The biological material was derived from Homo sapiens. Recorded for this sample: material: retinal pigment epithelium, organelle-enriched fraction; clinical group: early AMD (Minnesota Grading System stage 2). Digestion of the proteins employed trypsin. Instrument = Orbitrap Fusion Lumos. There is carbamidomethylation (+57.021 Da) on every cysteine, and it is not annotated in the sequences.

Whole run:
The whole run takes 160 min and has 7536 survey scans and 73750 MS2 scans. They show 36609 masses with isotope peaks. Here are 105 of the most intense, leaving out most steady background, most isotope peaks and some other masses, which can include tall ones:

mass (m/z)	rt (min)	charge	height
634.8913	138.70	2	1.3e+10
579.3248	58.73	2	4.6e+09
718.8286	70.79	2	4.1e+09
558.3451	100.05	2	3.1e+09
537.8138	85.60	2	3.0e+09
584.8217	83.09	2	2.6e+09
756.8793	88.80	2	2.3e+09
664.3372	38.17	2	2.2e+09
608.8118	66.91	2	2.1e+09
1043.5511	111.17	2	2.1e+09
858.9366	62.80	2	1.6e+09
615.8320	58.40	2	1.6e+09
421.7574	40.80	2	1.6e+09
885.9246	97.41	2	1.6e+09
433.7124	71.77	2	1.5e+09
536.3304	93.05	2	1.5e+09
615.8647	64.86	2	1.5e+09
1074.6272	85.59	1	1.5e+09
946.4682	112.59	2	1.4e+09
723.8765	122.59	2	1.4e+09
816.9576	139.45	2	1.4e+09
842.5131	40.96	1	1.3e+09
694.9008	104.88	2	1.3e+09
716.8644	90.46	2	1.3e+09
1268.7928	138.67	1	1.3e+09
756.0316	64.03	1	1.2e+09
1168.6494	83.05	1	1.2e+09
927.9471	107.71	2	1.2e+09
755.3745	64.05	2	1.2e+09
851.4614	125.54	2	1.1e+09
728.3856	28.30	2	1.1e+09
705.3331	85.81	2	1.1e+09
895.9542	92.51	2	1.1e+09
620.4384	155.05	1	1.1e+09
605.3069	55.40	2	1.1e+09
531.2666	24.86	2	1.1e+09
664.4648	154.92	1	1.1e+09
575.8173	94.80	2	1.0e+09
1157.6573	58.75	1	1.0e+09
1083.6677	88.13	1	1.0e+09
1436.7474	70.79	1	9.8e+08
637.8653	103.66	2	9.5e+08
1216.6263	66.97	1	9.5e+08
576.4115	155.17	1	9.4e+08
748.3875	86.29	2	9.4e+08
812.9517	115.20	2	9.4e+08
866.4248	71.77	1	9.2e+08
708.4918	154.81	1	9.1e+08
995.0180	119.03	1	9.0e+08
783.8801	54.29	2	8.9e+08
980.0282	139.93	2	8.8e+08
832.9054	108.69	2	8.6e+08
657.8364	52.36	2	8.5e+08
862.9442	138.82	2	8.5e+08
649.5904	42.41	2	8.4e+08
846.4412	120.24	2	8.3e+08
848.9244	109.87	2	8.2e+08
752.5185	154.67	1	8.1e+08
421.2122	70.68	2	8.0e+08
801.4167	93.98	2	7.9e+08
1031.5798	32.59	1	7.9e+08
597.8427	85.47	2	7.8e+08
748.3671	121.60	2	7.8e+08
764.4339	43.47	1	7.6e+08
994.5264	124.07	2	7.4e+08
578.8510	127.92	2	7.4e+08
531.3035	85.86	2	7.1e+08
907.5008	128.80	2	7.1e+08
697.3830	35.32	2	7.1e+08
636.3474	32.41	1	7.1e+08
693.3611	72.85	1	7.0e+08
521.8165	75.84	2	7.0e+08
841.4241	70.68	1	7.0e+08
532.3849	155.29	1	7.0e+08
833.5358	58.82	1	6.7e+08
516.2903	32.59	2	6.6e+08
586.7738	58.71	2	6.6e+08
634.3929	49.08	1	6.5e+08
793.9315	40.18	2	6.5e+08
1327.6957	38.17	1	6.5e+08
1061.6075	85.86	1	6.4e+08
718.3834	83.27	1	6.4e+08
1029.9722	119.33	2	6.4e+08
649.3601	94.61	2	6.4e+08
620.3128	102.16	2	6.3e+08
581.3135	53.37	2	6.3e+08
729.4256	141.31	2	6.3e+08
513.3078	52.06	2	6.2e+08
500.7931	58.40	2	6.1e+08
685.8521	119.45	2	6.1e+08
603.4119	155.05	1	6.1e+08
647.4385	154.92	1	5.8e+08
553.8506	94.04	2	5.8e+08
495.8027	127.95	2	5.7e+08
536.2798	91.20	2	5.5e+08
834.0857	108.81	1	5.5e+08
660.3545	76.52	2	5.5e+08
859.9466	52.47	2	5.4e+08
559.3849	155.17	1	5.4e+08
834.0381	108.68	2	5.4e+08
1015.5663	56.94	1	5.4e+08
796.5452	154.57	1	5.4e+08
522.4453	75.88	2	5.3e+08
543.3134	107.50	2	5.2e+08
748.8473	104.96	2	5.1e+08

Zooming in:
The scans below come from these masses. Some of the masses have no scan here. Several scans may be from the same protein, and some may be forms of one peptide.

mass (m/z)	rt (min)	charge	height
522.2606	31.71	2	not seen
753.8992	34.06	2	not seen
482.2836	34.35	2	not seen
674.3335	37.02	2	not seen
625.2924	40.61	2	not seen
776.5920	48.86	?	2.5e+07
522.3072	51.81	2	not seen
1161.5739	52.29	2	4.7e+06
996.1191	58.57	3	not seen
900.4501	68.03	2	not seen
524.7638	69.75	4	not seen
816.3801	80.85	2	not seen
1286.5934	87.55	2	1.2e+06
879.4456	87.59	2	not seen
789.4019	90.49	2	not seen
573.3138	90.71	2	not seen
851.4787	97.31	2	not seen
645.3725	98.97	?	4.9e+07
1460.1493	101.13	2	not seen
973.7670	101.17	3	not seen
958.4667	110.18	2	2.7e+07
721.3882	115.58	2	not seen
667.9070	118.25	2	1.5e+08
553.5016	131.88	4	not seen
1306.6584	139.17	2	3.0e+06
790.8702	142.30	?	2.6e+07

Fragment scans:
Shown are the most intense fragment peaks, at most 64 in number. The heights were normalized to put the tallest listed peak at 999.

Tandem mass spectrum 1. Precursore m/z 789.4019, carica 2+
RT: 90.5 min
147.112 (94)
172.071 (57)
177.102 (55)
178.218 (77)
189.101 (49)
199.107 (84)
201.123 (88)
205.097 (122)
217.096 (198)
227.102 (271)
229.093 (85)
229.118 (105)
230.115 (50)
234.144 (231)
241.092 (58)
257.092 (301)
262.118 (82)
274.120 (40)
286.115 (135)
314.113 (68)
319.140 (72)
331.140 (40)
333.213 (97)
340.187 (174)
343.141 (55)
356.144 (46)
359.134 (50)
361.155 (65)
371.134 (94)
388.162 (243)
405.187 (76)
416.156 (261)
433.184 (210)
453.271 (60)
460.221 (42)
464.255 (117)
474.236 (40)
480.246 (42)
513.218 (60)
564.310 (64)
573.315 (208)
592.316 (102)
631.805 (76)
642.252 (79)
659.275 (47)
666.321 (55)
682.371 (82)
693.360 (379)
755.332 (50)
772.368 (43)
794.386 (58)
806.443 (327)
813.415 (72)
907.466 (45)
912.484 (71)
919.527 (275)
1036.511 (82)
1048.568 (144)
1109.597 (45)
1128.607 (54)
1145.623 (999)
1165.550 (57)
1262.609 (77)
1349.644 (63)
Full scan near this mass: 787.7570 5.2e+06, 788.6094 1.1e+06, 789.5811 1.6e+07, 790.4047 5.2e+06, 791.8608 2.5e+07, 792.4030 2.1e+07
Fragment ions:
  147.112 y1
  172.071 int(GN)
  177.102 a2
  199.107 int(PE-CO)
  205.097 b2
  227.102 int(PE)
  229.093 int(GGN)
  230.115 int(TQ)
  234.144 y2
  262.118 b3
  286.115 int(GGGN)
  319.140 b4
  333.213 y3
  340.187 int(PEL)
  343.141 int(TQM-H2O)
  361.155 int(TQM)
  405.187 a5
  416.156 b5-NH3
  433.184 b5
  453.271 int(PELL)
  460.221 int(TQMV)
  464.255 y4
  474.236 int(LTQM)
  564.310 y10-H2O(2+)
  573.315 y10(2+)
  592.316 y5
  642.252 b7-NH3
  659.275 b7
  693.360 y6
  755.332 b8-NH3
  772.368 b8
  806.443 y7
  919.527 y8
  1048.568 y9
  1145.623 y10
Leading candidate: FGGGNPELLTQMVSK - 0.99

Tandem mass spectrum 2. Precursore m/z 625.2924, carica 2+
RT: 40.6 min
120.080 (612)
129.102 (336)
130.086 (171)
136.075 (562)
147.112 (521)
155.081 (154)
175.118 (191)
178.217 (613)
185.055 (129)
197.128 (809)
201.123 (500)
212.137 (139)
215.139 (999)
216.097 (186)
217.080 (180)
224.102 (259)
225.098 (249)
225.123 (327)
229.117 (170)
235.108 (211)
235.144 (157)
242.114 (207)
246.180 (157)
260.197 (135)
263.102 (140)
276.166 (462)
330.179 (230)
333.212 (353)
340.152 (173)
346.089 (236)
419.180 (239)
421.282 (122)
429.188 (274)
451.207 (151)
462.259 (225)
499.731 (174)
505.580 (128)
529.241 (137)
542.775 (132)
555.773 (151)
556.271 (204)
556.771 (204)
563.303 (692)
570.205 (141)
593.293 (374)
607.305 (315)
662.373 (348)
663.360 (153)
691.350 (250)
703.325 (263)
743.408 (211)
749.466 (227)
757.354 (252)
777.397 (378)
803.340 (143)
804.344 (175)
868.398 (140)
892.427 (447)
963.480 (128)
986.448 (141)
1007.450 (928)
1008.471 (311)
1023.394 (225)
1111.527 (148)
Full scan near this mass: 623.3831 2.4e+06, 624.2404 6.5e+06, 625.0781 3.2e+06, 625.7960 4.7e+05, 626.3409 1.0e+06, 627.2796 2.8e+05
Fragment ions:
  129.102 y1-H2O
  130.086 y1-NH3
  147.112 y1
  215.139 a2
  225.123 b2-H2O
  246.180 y2
  333.212 y3
  340.152 b3-H2O
  346.089 int(DDD)
  462.259 y4
  563.303 y5
  570.205 b5-H2O
  662.373 y6
  777.397 y7
  892.427 y8
  1007.450 y9
Leading candidate: ELDDDVTESVK - 0.99

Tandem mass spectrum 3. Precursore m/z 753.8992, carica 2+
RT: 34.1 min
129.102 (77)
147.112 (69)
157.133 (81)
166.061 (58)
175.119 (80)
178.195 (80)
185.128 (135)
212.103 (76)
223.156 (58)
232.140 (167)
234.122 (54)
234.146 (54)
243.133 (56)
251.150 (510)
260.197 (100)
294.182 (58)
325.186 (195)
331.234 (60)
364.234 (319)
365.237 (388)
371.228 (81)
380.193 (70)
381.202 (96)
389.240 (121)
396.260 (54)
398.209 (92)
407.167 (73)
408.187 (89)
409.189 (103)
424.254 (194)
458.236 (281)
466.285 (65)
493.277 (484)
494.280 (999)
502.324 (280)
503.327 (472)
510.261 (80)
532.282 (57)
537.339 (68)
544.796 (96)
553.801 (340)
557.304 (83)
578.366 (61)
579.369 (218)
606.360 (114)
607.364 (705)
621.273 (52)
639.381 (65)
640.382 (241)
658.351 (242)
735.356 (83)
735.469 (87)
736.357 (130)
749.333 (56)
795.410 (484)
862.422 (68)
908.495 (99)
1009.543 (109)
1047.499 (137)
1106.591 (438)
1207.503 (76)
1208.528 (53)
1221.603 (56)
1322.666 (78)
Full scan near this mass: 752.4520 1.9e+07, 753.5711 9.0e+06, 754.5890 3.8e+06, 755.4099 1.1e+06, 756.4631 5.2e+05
Fragment ions:
  157.133 a2
  175.119 y1
  185.128 b2
  232.140 y2
  398.209 y7(2+)
  458.236 y4
  544.796 y10-H2O(2+)
  553.801 y10(2+)
  557.304 y5
  658.351 y6
  795.410 y7
  908.495 y8
  1009.543 y9
  1106.591 y10
  1322.666 y12
Leading candidate: IATDPTIHTVPEGR - 0.99

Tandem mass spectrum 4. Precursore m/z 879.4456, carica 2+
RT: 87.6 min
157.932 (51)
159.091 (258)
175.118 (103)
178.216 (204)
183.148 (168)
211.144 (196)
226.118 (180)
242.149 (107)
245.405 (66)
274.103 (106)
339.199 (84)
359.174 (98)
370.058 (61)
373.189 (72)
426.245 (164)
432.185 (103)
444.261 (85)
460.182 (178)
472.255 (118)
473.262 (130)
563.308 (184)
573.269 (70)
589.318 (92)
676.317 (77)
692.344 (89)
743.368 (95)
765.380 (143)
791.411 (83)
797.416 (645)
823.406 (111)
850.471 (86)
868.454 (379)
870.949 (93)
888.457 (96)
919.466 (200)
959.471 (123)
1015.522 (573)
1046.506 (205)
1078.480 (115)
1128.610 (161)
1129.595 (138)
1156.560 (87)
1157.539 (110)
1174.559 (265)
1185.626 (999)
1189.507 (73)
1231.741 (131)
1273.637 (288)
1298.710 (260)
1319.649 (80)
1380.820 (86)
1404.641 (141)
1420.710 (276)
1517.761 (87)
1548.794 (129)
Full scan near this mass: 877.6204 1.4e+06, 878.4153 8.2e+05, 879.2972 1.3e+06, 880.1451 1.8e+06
Fragment ions:
  159.091 imm. W
  175.118 y1
  274.103 b3
  426.245 y4
  432.185 a4
  460.182 b4
  563.308 y5
  573.269 b5
  743.368 b7
  791.411 y14-H2O(2+)
  797.416 y7
  868.454 y8
  1015.522 y9
  1128.610 y10
  1185.626 y11
  1298.710 y12
Leading candidate: SADWLGLFAPHHGPPR - 0.99

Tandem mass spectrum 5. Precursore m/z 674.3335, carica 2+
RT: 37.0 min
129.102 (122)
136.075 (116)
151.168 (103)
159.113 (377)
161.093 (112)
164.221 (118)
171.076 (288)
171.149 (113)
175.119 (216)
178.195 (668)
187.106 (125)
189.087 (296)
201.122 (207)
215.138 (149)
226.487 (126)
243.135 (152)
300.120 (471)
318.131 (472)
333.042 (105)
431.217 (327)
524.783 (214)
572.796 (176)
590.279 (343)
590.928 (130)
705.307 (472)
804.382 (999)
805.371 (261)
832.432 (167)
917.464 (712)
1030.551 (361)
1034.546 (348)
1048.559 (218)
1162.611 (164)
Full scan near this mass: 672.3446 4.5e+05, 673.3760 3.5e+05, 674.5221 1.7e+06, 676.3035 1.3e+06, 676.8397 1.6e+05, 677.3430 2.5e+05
Fragment ions:
  129.102 y1-H2O
  161.093 a2
  171.076 b2-H2O
  189.087 b2
  215.138 int(EL-CO)
  243.135 int(EL)
  300.120 b3-H2O
  318.131 b3
  431.217 b4
  590.279 y5
  705.307 y6
  804.382 y7
  917.464 y8
  1030.551 y9
Leading candidate: TSELIVDGQEEK - 0.99

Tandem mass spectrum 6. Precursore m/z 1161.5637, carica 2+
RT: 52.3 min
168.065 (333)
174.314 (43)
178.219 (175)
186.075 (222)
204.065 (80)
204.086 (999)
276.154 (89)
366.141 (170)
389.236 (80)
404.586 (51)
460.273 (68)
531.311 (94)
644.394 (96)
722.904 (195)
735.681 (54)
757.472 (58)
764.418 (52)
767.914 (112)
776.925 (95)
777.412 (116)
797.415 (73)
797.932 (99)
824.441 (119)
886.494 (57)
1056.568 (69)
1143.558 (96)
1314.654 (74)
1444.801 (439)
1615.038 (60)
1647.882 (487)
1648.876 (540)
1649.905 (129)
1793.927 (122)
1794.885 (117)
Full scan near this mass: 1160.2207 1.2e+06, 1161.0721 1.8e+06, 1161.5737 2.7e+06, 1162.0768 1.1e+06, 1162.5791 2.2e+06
Fragment ions:
  168.065 ox HexNAc-2H2O
  186.075 ox HexNAc-H2O
  204.086 ox HexNAc
  276.154 y2
  366.141 ox HexHexNAc
  389.236 y3
  460.273 y4
  531.311 y5
  644.394 y6
  722.904 Y0(2+)
  757.472 y7
  824.441 Y1(2+)
  1056.568 b10
  1444.801 Y0
  1647.882 Y1
  1648.876 Y1 M+1
  1793.927 Y1+Fuc
Leading candidate: N(+876.32)STKQEILAALEK isolated at M+1 - 0.90

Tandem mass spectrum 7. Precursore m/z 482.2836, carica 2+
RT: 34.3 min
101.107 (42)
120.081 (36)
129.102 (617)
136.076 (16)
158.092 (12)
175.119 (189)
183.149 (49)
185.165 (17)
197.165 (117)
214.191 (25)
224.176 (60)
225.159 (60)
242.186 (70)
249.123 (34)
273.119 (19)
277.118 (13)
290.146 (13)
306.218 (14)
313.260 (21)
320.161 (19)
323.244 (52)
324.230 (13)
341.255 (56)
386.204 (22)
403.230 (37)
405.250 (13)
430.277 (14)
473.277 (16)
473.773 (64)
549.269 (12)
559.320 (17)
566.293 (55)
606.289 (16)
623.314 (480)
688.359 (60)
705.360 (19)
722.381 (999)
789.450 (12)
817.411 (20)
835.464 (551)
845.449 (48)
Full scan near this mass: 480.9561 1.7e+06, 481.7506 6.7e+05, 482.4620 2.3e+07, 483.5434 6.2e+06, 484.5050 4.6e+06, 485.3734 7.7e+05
Fragment ions:
  101.107 a1
  136.076 imm. Y
  158.092 y1-NH3
  175.119 y1
  214.191 a2
  224.176 b2-H2O
  225.159 b2-NH3
  242.186 b2
  273.119 y2-NH3
  290.146 y2
  313.260 a3
  320.161 int(VGY)
  323.244 b3-H2O
  324.230 b3-NH3
  341.255 b3
  386.204 y3-NH3
  403.230 y3
  473.277 parent-H2O(2+)
  473.773 parent-NH3(2+)
  549.269 y4-NH3
  566.293 y4
  606.289 y5-NH3
  623.314 y5
  705.360 y6-NH3
  722.381 y6
  789.450 b7
  835.464 y7
Leading candidate: KLVGYLDR - 0.99

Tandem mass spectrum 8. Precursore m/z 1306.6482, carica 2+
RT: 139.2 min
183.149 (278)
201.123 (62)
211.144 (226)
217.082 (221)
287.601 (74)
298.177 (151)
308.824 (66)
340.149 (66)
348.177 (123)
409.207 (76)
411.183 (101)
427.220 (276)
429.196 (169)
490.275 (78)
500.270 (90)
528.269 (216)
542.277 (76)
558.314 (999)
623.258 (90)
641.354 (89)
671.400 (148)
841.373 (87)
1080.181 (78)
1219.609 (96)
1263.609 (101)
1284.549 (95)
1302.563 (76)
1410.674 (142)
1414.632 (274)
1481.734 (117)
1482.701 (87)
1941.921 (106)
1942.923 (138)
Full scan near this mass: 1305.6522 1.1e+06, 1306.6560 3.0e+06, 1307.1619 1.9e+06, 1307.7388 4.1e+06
Fragment ions:
  183.149 int(IP-CO)
  201.123 a2
  211.144 int(IP)
  217.082 int(SE)
  298.177 int(PIS)
  340.149 b3-H2O
  348.177 y3
  411.183 b4-H2O
  427.220 int(PISE)
  429.196 b4
  500.270 a5
  528.269 b5
  558.314 y5
  623.258 int(PDHCI)
  641.354 b6
  671.400 y6
  1263.609 b11
  1410.674 b12
  1481.734 b13
  1941.921 b18
  1942.923 b18 M+1
Leading candidate: EVEAVIPDHCIFASNTSALPISEI - 0.90

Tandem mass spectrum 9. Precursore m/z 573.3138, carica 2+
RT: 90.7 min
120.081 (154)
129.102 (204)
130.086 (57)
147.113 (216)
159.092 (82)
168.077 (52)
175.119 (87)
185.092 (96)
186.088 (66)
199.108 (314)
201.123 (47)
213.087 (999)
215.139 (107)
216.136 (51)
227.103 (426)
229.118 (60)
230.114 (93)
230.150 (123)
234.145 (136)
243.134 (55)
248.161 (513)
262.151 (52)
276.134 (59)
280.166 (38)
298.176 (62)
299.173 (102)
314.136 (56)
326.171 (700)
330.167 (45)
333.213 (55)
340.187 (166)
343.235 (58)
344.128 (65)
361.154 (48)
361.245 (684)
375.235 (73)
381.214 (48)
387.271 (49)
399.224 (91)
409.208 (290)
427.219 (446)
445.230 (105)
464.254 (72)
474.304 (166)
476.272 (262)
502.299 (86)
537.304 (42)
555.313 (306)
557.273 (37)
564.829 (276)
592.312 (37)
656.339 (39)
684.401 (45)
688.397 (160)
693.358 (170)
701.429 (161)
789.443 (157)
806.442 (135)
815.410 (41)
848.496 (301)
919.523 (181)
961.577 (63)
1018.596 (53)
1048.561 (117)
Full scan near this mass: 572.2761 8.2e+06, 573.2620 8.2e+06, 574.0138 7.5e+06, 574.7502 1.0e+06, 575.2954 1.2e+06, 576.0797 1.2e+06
Relative to scan 1, the neutral mass is about 432.18 Da lighter. Shared peaks include scan 1's y2, y3, y4, y5, y6, y7, y8 and y9. Moved by the same mass: scan 1's b7 to 227.103 (b2 here), b8 to 340.187 (b3 here).
Fragment ions:
  129.102 y1-H2O
  130.086 y1-NH3
  147.113 y1
  199.108 a2
  216.136 y2-H2O
  227.103 b2
  234.145 y2
  333.213 y3
  340.187 b3
  361.154 int(TQM)
  464.254 y4
  592.312 y5
  693.358 y6
  806.442 y7
  919.523 y8
  1048.561 y9
Leading candidate: PELLTQMVSK - 0.99

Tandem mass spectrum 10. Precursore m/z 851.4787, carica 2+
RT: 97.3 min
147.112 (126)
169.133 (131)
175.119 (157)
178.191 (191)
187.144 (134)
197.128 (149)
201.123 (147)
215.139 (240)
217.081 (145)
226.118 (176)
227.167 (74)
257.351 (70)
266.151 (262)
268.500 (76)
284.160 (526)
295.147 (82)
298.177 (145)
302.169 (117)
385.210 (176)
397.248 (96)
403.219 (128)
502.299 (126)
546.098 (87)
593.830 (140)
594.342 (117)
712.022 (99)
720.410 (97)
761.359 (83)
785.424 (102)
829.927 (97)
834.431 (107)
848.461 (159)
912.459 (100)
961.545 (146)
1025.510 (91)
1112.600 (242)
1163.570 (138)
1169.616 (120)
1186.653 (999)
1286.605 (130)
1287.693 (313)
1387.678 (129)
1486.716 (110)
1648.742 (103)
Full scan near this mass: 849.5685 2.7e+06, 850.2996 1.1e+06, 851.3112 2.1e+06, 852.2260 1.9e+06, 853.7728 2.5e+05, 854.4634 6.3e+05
Fragment ions:
  147.112 y1
  187.144 int(TI-CO)
  197.128 int(TI-H2O)
  201.123 b2
  215.139 int(TI)
  226.118 int(PQ)
  284.160 b3-H2O
  302.169 b3
  397.248 b4-H2O
  403.219 int(STIT)
  502.299 y4
  593.830 y10(2+)
  720.410 y6
  848.461 y7
  961.545 y8
  1169.616 y10-NH3
  1186.653 y10
  1287.693 y11
Leading candidate: ISTITPQIQAFNLQK - 0.99

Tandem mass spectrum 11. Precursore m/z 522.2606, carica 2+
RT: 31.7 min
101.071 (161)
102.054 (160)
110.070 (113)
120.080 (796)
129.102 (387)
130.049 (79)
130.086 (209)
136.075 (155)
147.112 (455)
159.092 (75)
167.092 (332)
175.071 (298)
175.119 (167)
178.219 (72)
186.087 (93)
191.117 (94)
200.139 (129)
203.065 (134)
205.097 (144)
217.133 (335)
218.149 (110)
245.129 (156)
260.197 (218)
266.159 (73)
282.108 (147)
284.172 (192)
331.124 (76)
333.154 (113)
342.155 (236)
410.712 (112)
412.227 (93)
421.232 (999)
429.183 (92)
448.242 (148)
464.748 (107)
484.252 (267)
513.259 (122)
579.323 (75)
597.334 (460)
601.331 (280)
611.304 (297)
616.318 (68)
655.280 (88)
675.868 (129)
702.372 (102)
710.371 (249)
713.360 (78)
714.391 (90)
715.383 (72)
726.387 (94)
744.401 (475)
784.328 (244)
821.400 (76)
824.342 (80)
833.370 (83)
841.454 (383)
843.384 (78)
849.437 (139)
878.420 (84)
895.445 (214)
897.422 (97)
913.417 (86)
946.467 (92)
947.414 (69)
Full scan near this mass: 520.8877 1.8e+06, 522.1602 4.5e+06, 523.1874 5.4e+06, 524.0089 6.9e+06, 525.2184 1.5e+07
Fragment ions:
  102.054 imm. E
  110.070 imm. H
  120.080 imm. F
  129.102 y1-H2O
  130.086 y1-NH3
  147.112 y1
  175.071 a2
  203.065 b2
  217.133 int(PF-CO)
  245.129 int(PF)
  266.159 y2-H2O
  282.108 b3-H2O
  284.172 y2
  412.227 y7-H2O(2+)
  421.232 y7(2+)
  429.183 b4-H2O
  464.748 y8(2+)
  484.252 y4
  513.259 parent-H2O(2+)
  579.323 y5-H2O
  597.334 y5
  726.387 y6-H2O
  744.401 y6
  841.454 y7
Leading candidate: DSPFLAEHK - 0.99
Probable co-eluting peptide: FGQVYTEAK, charge 2, m/z 521.76; its peaks: b2 205.097, y2 218.149, b3 333.154, y4 448.242, y5 611.304, y6 710.371, y8 895.445

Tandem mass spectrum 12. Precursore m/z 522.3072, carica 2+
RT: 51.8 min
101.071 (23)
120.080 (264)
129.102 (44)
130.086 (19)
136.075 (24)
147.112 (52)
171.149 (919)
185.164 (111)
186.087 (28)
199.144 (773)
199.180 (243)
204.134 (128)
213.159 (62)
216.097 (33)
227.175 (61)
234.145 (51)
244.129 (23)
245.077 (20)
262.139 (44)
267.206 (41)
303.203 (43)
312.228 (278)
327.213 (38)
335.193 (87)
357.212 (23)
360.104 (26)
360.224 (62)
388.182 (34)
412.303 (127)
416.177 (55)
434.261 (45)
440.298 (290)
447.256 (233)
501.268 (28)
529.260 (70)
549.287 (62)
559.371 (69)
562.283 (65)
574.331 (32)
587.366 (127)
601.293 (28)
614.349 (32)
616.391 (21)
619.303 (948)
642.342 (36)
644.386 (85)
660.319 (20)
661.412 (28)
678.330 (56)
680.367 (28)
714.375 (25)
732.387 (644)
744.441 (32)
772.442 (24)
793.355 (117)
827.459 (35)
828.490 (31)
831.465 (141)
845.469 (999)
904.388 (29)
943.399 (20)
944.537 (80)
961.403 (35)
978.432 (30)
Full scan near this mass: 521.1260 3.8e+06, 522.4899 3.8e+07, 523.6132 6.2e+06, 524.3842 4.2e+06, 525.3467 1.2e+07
Fragment ions:
  129.102 y1-H2O
  130.086 y1-NH3
  147.112 y1
  171.149 a2
  185.164 int(VL-CO)
  199.144 b2
  199.180 int(LI-CO)
  204.134 y2
  213.159 int(VL)
  227.175 int(LI)
  244.129 int(SGV)
  303.203 y3
  312.228 b3
  360.224 y4
  447.256 y5
  562.283 y6
  601.293 y7-H2O
  619.303 y7
  714.375 y8-H2O
  732.387 y8
  827.459 y9-H2O
  845.469 y9
  944.537 y10
Leading candidate: VVLIGDSGVGK - 0.99

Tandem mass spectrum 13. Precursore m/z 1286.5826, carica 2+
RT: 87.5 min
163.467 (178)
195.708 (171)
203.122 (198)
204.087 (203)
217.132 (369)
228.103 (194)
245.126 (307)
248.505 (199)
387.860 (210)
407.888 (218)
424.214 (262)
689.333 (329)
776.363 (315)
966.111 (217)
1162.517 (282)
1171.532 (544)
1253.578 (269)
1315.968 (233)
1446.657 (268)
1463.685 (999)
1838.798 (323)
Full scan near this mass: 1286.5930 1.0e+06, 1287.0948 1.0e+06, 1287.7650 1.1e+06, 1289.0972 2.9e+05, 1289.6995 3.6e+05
Fragment ions:
  203.122 a2
  217.132 int(PF-CO)
  245.126 int(PF)
  424.214 y3
  689.333 y5
  776.363 y6
  1162.517 y20-H2O(2+)
  1171.532 y20(2+)
  1446.657 y12-NH3
  1463.685 y12
  1838.798 y15
Leading candidate: VMPFSTACNTPLSNFESHQNYK - 0.90

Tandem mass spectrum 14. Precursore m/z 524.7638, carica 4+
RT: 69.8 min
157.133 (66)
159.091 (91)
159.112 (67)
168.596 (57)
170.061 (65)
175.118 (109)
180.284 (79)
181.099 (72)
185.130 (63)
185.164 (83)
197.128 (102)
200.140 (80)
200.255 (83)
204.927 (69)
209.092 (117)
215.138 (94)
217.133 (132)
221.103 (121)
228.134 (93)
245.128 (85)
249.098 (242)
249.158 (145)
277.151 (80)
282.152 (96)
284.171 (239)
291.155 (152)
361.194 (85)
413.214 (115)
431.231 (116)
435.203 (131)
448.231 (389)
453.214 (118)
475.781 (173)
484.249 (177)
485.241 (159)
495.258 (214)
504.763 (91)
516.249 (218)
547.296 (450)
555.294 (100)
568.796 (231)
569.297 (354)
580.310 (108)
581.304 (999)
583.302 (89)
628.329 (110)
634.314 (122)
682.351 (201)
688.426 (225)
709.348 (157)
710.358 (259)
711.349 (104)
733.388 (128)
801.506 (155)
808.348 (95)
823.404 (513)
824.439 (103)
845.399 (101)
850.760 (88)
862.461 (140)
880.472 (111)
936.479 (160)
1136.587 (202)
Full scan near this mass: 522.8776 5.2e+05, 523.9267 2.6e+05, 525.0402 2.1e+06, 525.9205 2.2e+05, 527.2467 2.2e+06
Fragment ions:
  217.133 a2
  245.128 b2
  282.152 y5-H2O(2+)
  284.171 y2
  291.155 y5(2+)
  413.214 y3
  484.249 y4
  504.763 b9(2+)
  568.796 b11(2+)
  581.304 y5
  682.351 y6
  862.461 b8-H2O
  880.472 b8
  1136.587 b11
Leading candidate: FPSAQHLVQAGFMTPAEHK - 0.99

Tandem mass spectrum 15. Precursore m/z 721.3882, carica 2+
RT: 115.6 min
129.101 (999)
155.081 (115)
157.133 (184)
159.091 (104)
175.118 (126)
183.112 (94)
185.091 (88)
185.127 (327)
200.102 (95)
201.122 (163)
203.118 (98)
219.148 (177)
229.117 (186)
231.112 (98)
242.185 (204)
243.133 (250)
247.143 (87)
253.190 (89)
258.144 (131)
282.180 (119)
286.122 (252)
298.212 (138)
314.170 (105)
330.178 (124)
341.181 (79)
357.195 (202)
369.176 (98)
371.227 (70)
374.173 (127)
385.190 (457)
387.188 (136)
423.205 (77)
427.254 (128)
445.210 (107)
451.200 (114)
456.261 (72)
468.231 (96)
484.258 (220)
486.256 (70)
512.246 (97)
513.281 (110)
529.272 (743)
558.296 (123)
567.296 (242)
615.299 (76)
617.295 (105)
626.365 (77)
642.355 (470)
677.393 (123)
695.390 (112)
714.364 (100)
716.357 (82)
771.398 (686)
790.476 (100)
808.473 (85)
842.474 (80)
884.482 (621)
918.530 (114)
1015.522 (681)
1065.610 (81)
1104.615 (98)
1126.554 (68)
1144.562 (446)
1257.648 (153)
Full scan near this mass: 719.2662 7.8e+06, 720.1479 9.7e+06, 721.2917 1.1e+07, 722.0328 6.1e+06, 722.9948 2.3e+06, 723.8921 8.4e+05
Fragment ions:
  157.133 a2
  175.118 y1
  185.127 b2
  243.133 int(LE)
  298.212 b3
  314.170 int(ALE)
  374.173 int(LEM)
  427.254 b4
  445.210 int(ALEM)
  512.246 y4-NH3
  529.272 y4
  558.296 b5
  642.355 y5
  771.398 y6
  884.482 y7
  1015.522 y8
  1126.554 y9-H2O
  1144.562 y9
  1257.648 y10
Leading candidate: LALEMLELPQER - 0.99
Probable co-eluting peptide: DPTGMDPDDIWQLSSSLKR, charge 3, m/z 721.01; its peaks: y6 677.393, y7 790.476, y8 918.530, y9 1104.615

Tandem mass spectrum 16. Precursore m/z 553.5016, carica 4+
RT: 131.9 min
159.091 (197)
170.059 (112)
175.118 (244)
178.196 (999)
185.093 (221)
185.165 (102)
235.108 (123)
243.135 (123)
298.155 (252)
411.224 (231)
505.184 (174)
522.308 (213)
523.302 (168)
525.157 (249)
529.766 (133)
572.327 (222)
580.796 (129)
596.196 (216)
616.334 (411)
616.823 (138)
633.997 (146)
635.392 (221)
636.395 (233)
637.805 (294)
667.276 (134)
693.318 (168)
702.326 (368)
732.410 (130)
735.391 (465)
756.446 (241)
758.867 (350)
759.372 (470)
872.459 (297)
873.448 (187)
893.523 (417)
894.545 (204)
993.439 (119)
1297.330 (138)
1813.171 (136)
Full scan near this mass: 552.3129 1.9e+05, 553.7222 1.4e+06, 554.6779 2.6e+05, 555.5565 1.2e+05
Fragment ions:
  159.091 imm. W
  175.118 y1
  525.157 b4
  529.766 y7(2+)
  572.327 y4
  596.196 b5
  637.805 y9(2+)
  693.318 y10-H2O(2+)
  702.326 y10(2+)
  735.391 y5
  758.867 y11(2+)
  759.372 y11(2+) M+1
  872.459 y6
Leading candidate: CFGCAVIEDTWHYFLHR - 0.99

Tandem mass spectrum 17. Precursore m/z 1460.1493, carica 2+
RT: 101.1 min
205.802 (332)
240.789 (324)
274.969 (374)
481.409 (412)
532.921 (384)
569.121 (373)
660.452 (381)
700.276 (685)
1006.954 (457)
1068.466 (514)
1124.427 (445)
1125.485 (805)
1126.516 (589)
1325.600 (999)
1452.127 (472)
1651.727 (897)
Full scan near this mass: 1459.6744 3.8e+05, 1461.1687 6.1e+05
Fragment ions:
  700.276 b6
  1068.466 y8
  1125.485 y9
  1325.600 b12
  1651.727 y15
Leading candidate: TPEENEPTQLEGGPDSLGFETLENCR - 0.60

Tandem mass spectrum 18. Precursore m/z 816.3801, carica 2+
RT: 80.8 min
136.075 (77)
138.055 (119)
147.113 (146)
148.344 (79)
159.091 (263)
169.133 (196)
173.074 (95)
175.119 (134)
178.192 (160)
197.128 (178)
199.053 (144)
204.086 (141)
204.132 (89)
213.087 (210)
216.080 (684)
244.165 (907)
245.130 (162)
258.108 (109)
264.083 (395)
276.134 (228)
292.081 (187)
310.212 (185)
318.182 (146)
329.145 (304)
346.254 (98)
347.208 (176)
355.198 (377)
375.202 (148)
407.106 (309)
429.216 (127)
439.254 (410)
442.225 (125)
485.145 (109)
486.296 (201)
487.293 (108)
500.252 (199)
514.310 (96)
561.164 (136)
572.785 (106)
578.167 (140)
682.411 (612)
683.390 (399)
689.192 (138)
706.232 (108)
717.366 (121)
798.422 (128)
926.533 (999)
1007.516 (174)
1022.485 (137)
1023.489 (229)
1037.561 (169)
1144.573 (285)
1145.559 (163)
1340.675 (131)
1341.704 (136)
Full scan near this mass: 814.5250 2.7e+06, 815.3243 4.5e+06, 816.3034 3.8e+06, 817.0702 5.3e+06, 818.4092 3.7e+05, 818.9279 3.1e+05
Fragment ions:
  147.113 y1
  244.165 y2
  264.083 a2
  292.081 b2
  310.212 int(PVL)
  355.198 y3-H2O
  407.106 b3
  439.254 int(PVLE)
  486.296 y4
  578.167 b5
  682.411 y6
  689.192 b6-NH3
  706.232 b6
  926.533 y8
  1037.561 y9-NH3
  1340.675 y12
Leading candidate: CMDGNQPFPVLEPK - 0.99

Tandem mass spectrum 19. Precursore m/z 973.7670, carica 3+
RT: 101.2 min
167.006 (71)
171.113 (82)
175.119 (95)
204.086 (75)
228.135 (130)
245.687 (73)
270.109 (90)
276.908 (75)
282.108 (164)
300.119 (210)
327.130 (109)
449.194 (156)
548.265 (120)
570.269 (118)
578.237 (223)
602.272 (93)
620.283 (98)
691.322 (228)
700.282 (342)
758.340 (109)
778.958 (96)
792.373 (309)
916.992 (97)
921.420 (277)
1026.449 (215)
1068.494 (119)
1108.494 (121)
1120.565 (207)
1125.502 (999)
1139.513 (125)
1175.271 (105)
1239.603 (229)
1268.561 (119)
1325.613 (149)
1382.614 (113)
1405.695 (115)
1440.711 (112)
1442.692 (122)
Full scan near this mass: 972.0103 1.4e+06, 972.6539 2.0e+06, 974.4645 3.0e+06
Fragment ions:
  171.113 a2
  175.119 y1
  270.109 int(GPD)
  282.108 int(PDS-H2O)
  300.119 int(PDS)
  327.130 int(GGPD)
  449.194 y3
  578.237 y4
  691.322 y5
  700.282 b6
  792.373 y6
  921.420 y7
  1026.449 b9
  1068.494 y8
  1108.494 y9-NH3
  1125.502 y9
  1139.513 b10
  1268.561 b11
  1325.613 y11
  1382.614 b13
Leading candidate: TPEENEPTQLEGGPDSLGFETLENCR - 0.99

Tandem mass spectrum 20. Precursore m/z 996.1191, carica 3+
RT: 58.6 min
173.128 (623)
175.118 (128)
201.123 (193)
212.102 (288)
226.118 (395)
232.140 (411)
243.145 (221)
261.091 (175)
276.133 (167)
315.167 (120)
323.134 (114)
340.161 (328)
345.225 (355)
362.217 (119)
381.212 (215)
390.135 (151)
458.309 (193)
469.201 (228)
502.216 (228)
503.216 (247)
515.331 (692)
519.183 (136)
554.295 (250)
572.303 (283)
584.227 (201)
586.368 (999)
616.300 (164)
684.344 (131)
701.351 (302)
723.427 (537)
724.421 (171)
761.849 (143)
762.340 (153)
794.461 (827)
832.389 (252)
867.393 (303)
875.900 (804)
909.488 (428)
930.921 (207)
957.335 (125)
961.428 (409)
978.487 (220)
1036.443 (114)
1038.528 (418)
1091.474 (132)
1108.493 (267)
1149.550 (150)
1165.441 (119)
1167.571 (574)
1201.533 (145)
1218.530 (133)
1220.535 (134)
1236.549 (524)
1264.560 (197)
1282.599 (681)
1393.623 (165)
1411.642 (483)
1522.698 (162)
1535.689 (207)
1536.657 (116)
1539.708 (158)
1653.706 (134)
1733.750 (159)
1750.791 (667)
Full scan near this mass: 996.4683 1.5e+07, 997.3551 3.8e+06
Fragment ions:
  173.128 a2
  175.118 y1
  201.123 b2
  212.102 int(PN)
  226.118 int(QP)
  232.140 y2
  243.145 int(NK)
  261.091 int(EM)
  276.133 int(FQ)
  315.167 b3
  340.161 int(QPN)
  345.225 y3
  362.217 y7(2+)
  390.135 int(EEM)
  458.309 y4
  469.201 int(PNQE)
  515.331 y5
  554.295 b5-H2O
  572.303 b5
  584.227 int(PNQED)
  586.368 y6
  701.351 b6
  723.427 y7
  761.849 y14-NH3(2+)
  794.461 y8
  832.389 b7
  867.393 y16-NH3(2+)
  875.900 y16(2+)
  909.488 y9
  930.921 y17-H2O(2+)
  961.428 b8
  1038.528 y10
  1091.474 b9-NH3
  1108.493 b9
  1149.550 y11-H2O
  1167.571 y11
  1218.530 b10-H2O
  1236.549 b10
  1282.599 y12
  1393.623 y24(2+)
  1411.642 y13
  1522.698 y14-NH3
  1539.708 y14
  1733.750 y16-NH3
  1750.791 y16
Leading candidate: SLNKEEMEFQPNQEDEEDAHAGIIGR - 0.99

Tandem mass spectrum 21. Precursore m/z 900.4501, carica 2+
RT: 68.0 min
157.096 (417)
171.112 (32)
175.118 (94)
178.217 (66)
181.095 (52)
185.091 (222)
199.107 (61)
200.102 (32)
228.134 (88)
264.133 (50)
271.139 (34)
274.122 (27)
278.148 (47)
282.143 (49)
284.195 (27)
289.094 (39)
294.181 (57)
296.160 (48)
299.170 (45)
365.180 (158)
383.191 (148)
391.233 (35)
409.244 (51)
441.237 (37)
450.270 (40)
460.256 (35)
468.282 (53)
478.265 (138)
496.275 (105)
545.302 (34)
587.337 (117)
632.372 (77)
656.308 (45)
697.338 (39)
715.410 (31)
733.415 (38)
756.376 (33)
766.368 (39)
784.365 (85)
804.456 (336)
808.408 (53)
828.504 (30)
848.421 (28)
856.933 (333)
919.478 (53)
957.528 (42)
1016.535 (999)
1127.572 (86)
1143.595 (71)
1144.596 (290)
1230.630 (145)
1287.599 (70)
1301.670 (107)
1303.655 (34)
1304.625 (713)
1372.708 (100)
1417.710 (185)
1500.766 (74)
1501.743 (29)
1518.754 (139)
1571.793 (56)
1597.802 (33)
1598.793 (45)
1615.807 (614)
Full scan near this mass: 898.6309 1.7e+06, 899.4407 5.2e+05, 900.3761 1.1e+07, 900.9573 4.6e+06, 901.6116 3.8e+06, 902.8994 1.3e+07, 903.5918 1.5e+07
Fragment ions:
  157.096 a2
  171.112 int(PT-CO)
  175.118 y1
  181.095 int(PT-H2O)
  185.091 b2
  199.107 int(PT)
  264.133 b3-H2O
  274.122 int(IC)
  278.148 int(PPT-H2O)
  282.143 b3
  289.094 int(CQ)
  296.160 int(PPT)
  365.180 b4-H2O
  383.191 b4
  409.244 int(PPTI)
  468.282 a5
  478.265 b5-H2O
  496.275 b5
  632.372 y6
  656.308 b6
  715.410 y7-H2O
  733.415 y7
  784.365 b7
  804.456 y8
  808.408 y15(2+)
  848.421 y16-NH3(2+)
  856.933 y16(2+)
  919.478 y9
  1016.535 y10
  1127.572 y11-NH3
  1144.596 y11
  1287.599 y12-NH3
  1304.625 y12
  1417.710 y13
  1518.754 y14
  1597.802 y15-H2O
  1598.793 y15-NH3
  1615.807 y15
Leading candidate: SPPTICQPDATGSSLLR - 0.99

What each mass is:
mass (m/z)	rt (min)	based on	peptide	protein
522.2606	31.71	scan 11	DSPFLAEHK	PPFIBP2
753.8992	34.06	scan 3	IATDPTIHTVPEGR	ALG9
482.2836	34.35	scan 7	KLVGYLDR	PSAP
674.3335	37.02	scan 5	TSELIVDGQEEK	SLC6A15
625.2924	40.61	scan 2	ELDDDVTESVK	SLC6A15
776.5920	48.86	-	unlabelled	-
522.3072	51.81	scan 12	VVLIGDSGVGK	RAB11B (or a close relative)
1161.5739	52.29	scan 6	N(+876.32)STKQEILAALEK isolated at M+1	PSAP
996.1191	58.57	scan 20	SLNKEEMEFQPNQEDEEDAHAGIIGR	BEST1
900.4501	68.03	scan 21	SPPTICQPDATGSSLLR	PPFIBP2
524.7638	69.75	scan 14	FPSAQHLVQAGFMTPAEHK	BEST1
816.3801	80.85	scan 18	CMDGNQPFPVLEPK	PPFIBP2
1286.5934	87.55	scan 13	VMPFSTACNTPLSNFESHQNYK	IARS1
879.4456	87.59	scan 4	SADWLGLFAPHHGPPR	NUDT19
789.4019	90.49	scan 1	FGGGNPELLTQMVSK	HADHA
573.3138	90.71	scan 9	PELLTQMVSK	HADHA
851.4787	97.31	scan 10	ISTITPQIQAFNLQK	CDC27
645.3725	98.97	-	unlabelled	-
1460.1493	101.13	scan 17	TPEENEPTQLEGGPDSLGFETLENCR (uncertain)	GNPTG, if the peptide is right
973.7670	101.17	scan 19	TPEENEPTQLEGGPDSLGFETLENCR	GNPTG
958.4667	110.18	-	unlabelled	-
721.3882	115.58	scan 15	LALEMLELPQER	PPFIBP2
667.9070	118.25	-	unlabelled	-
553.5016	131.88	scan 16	CFGCAVIEDTWHYFLHR	MSMO1
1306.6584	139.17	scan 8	EVEAVIPDHCIFASNTSALPISEI	HADHA
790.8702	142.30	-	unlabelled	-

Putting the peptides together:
- Scans 1, 8 and 9: 3 peptides of Trifunctional enzyme subunit alpha, mitochondrial (HADHA, P40939). These scans cover residues 461-484 and 611-625 of its 763 residues.
- Scans 2 and 5: 2 peptides of Sodium-dependent neutral amino acid transporter B(0)AT2 (SLC6A15, Q9H2J7). These scans cover residues 11-21 and 36-47 of its 730 residues.
- Scans 6 and 7: 2 peptides of Prosaposin (PSAP, P07602). These scans cover residues 414-421 and 426-438 of its 524 residues.
- Scans 11, 15, 18 and 21: 4 peptides of Liprin-beta-2 (PPFIBP2, Q8ND30). These scans cover residues 59-70, 399-421 and 441-457 of its 876 residues.
- Scans 14 and 20: 2 peptides of Bestrophin-1 (BEST1, O76090). These scans cover residues 151-169 and 367-392 of its 585 residues.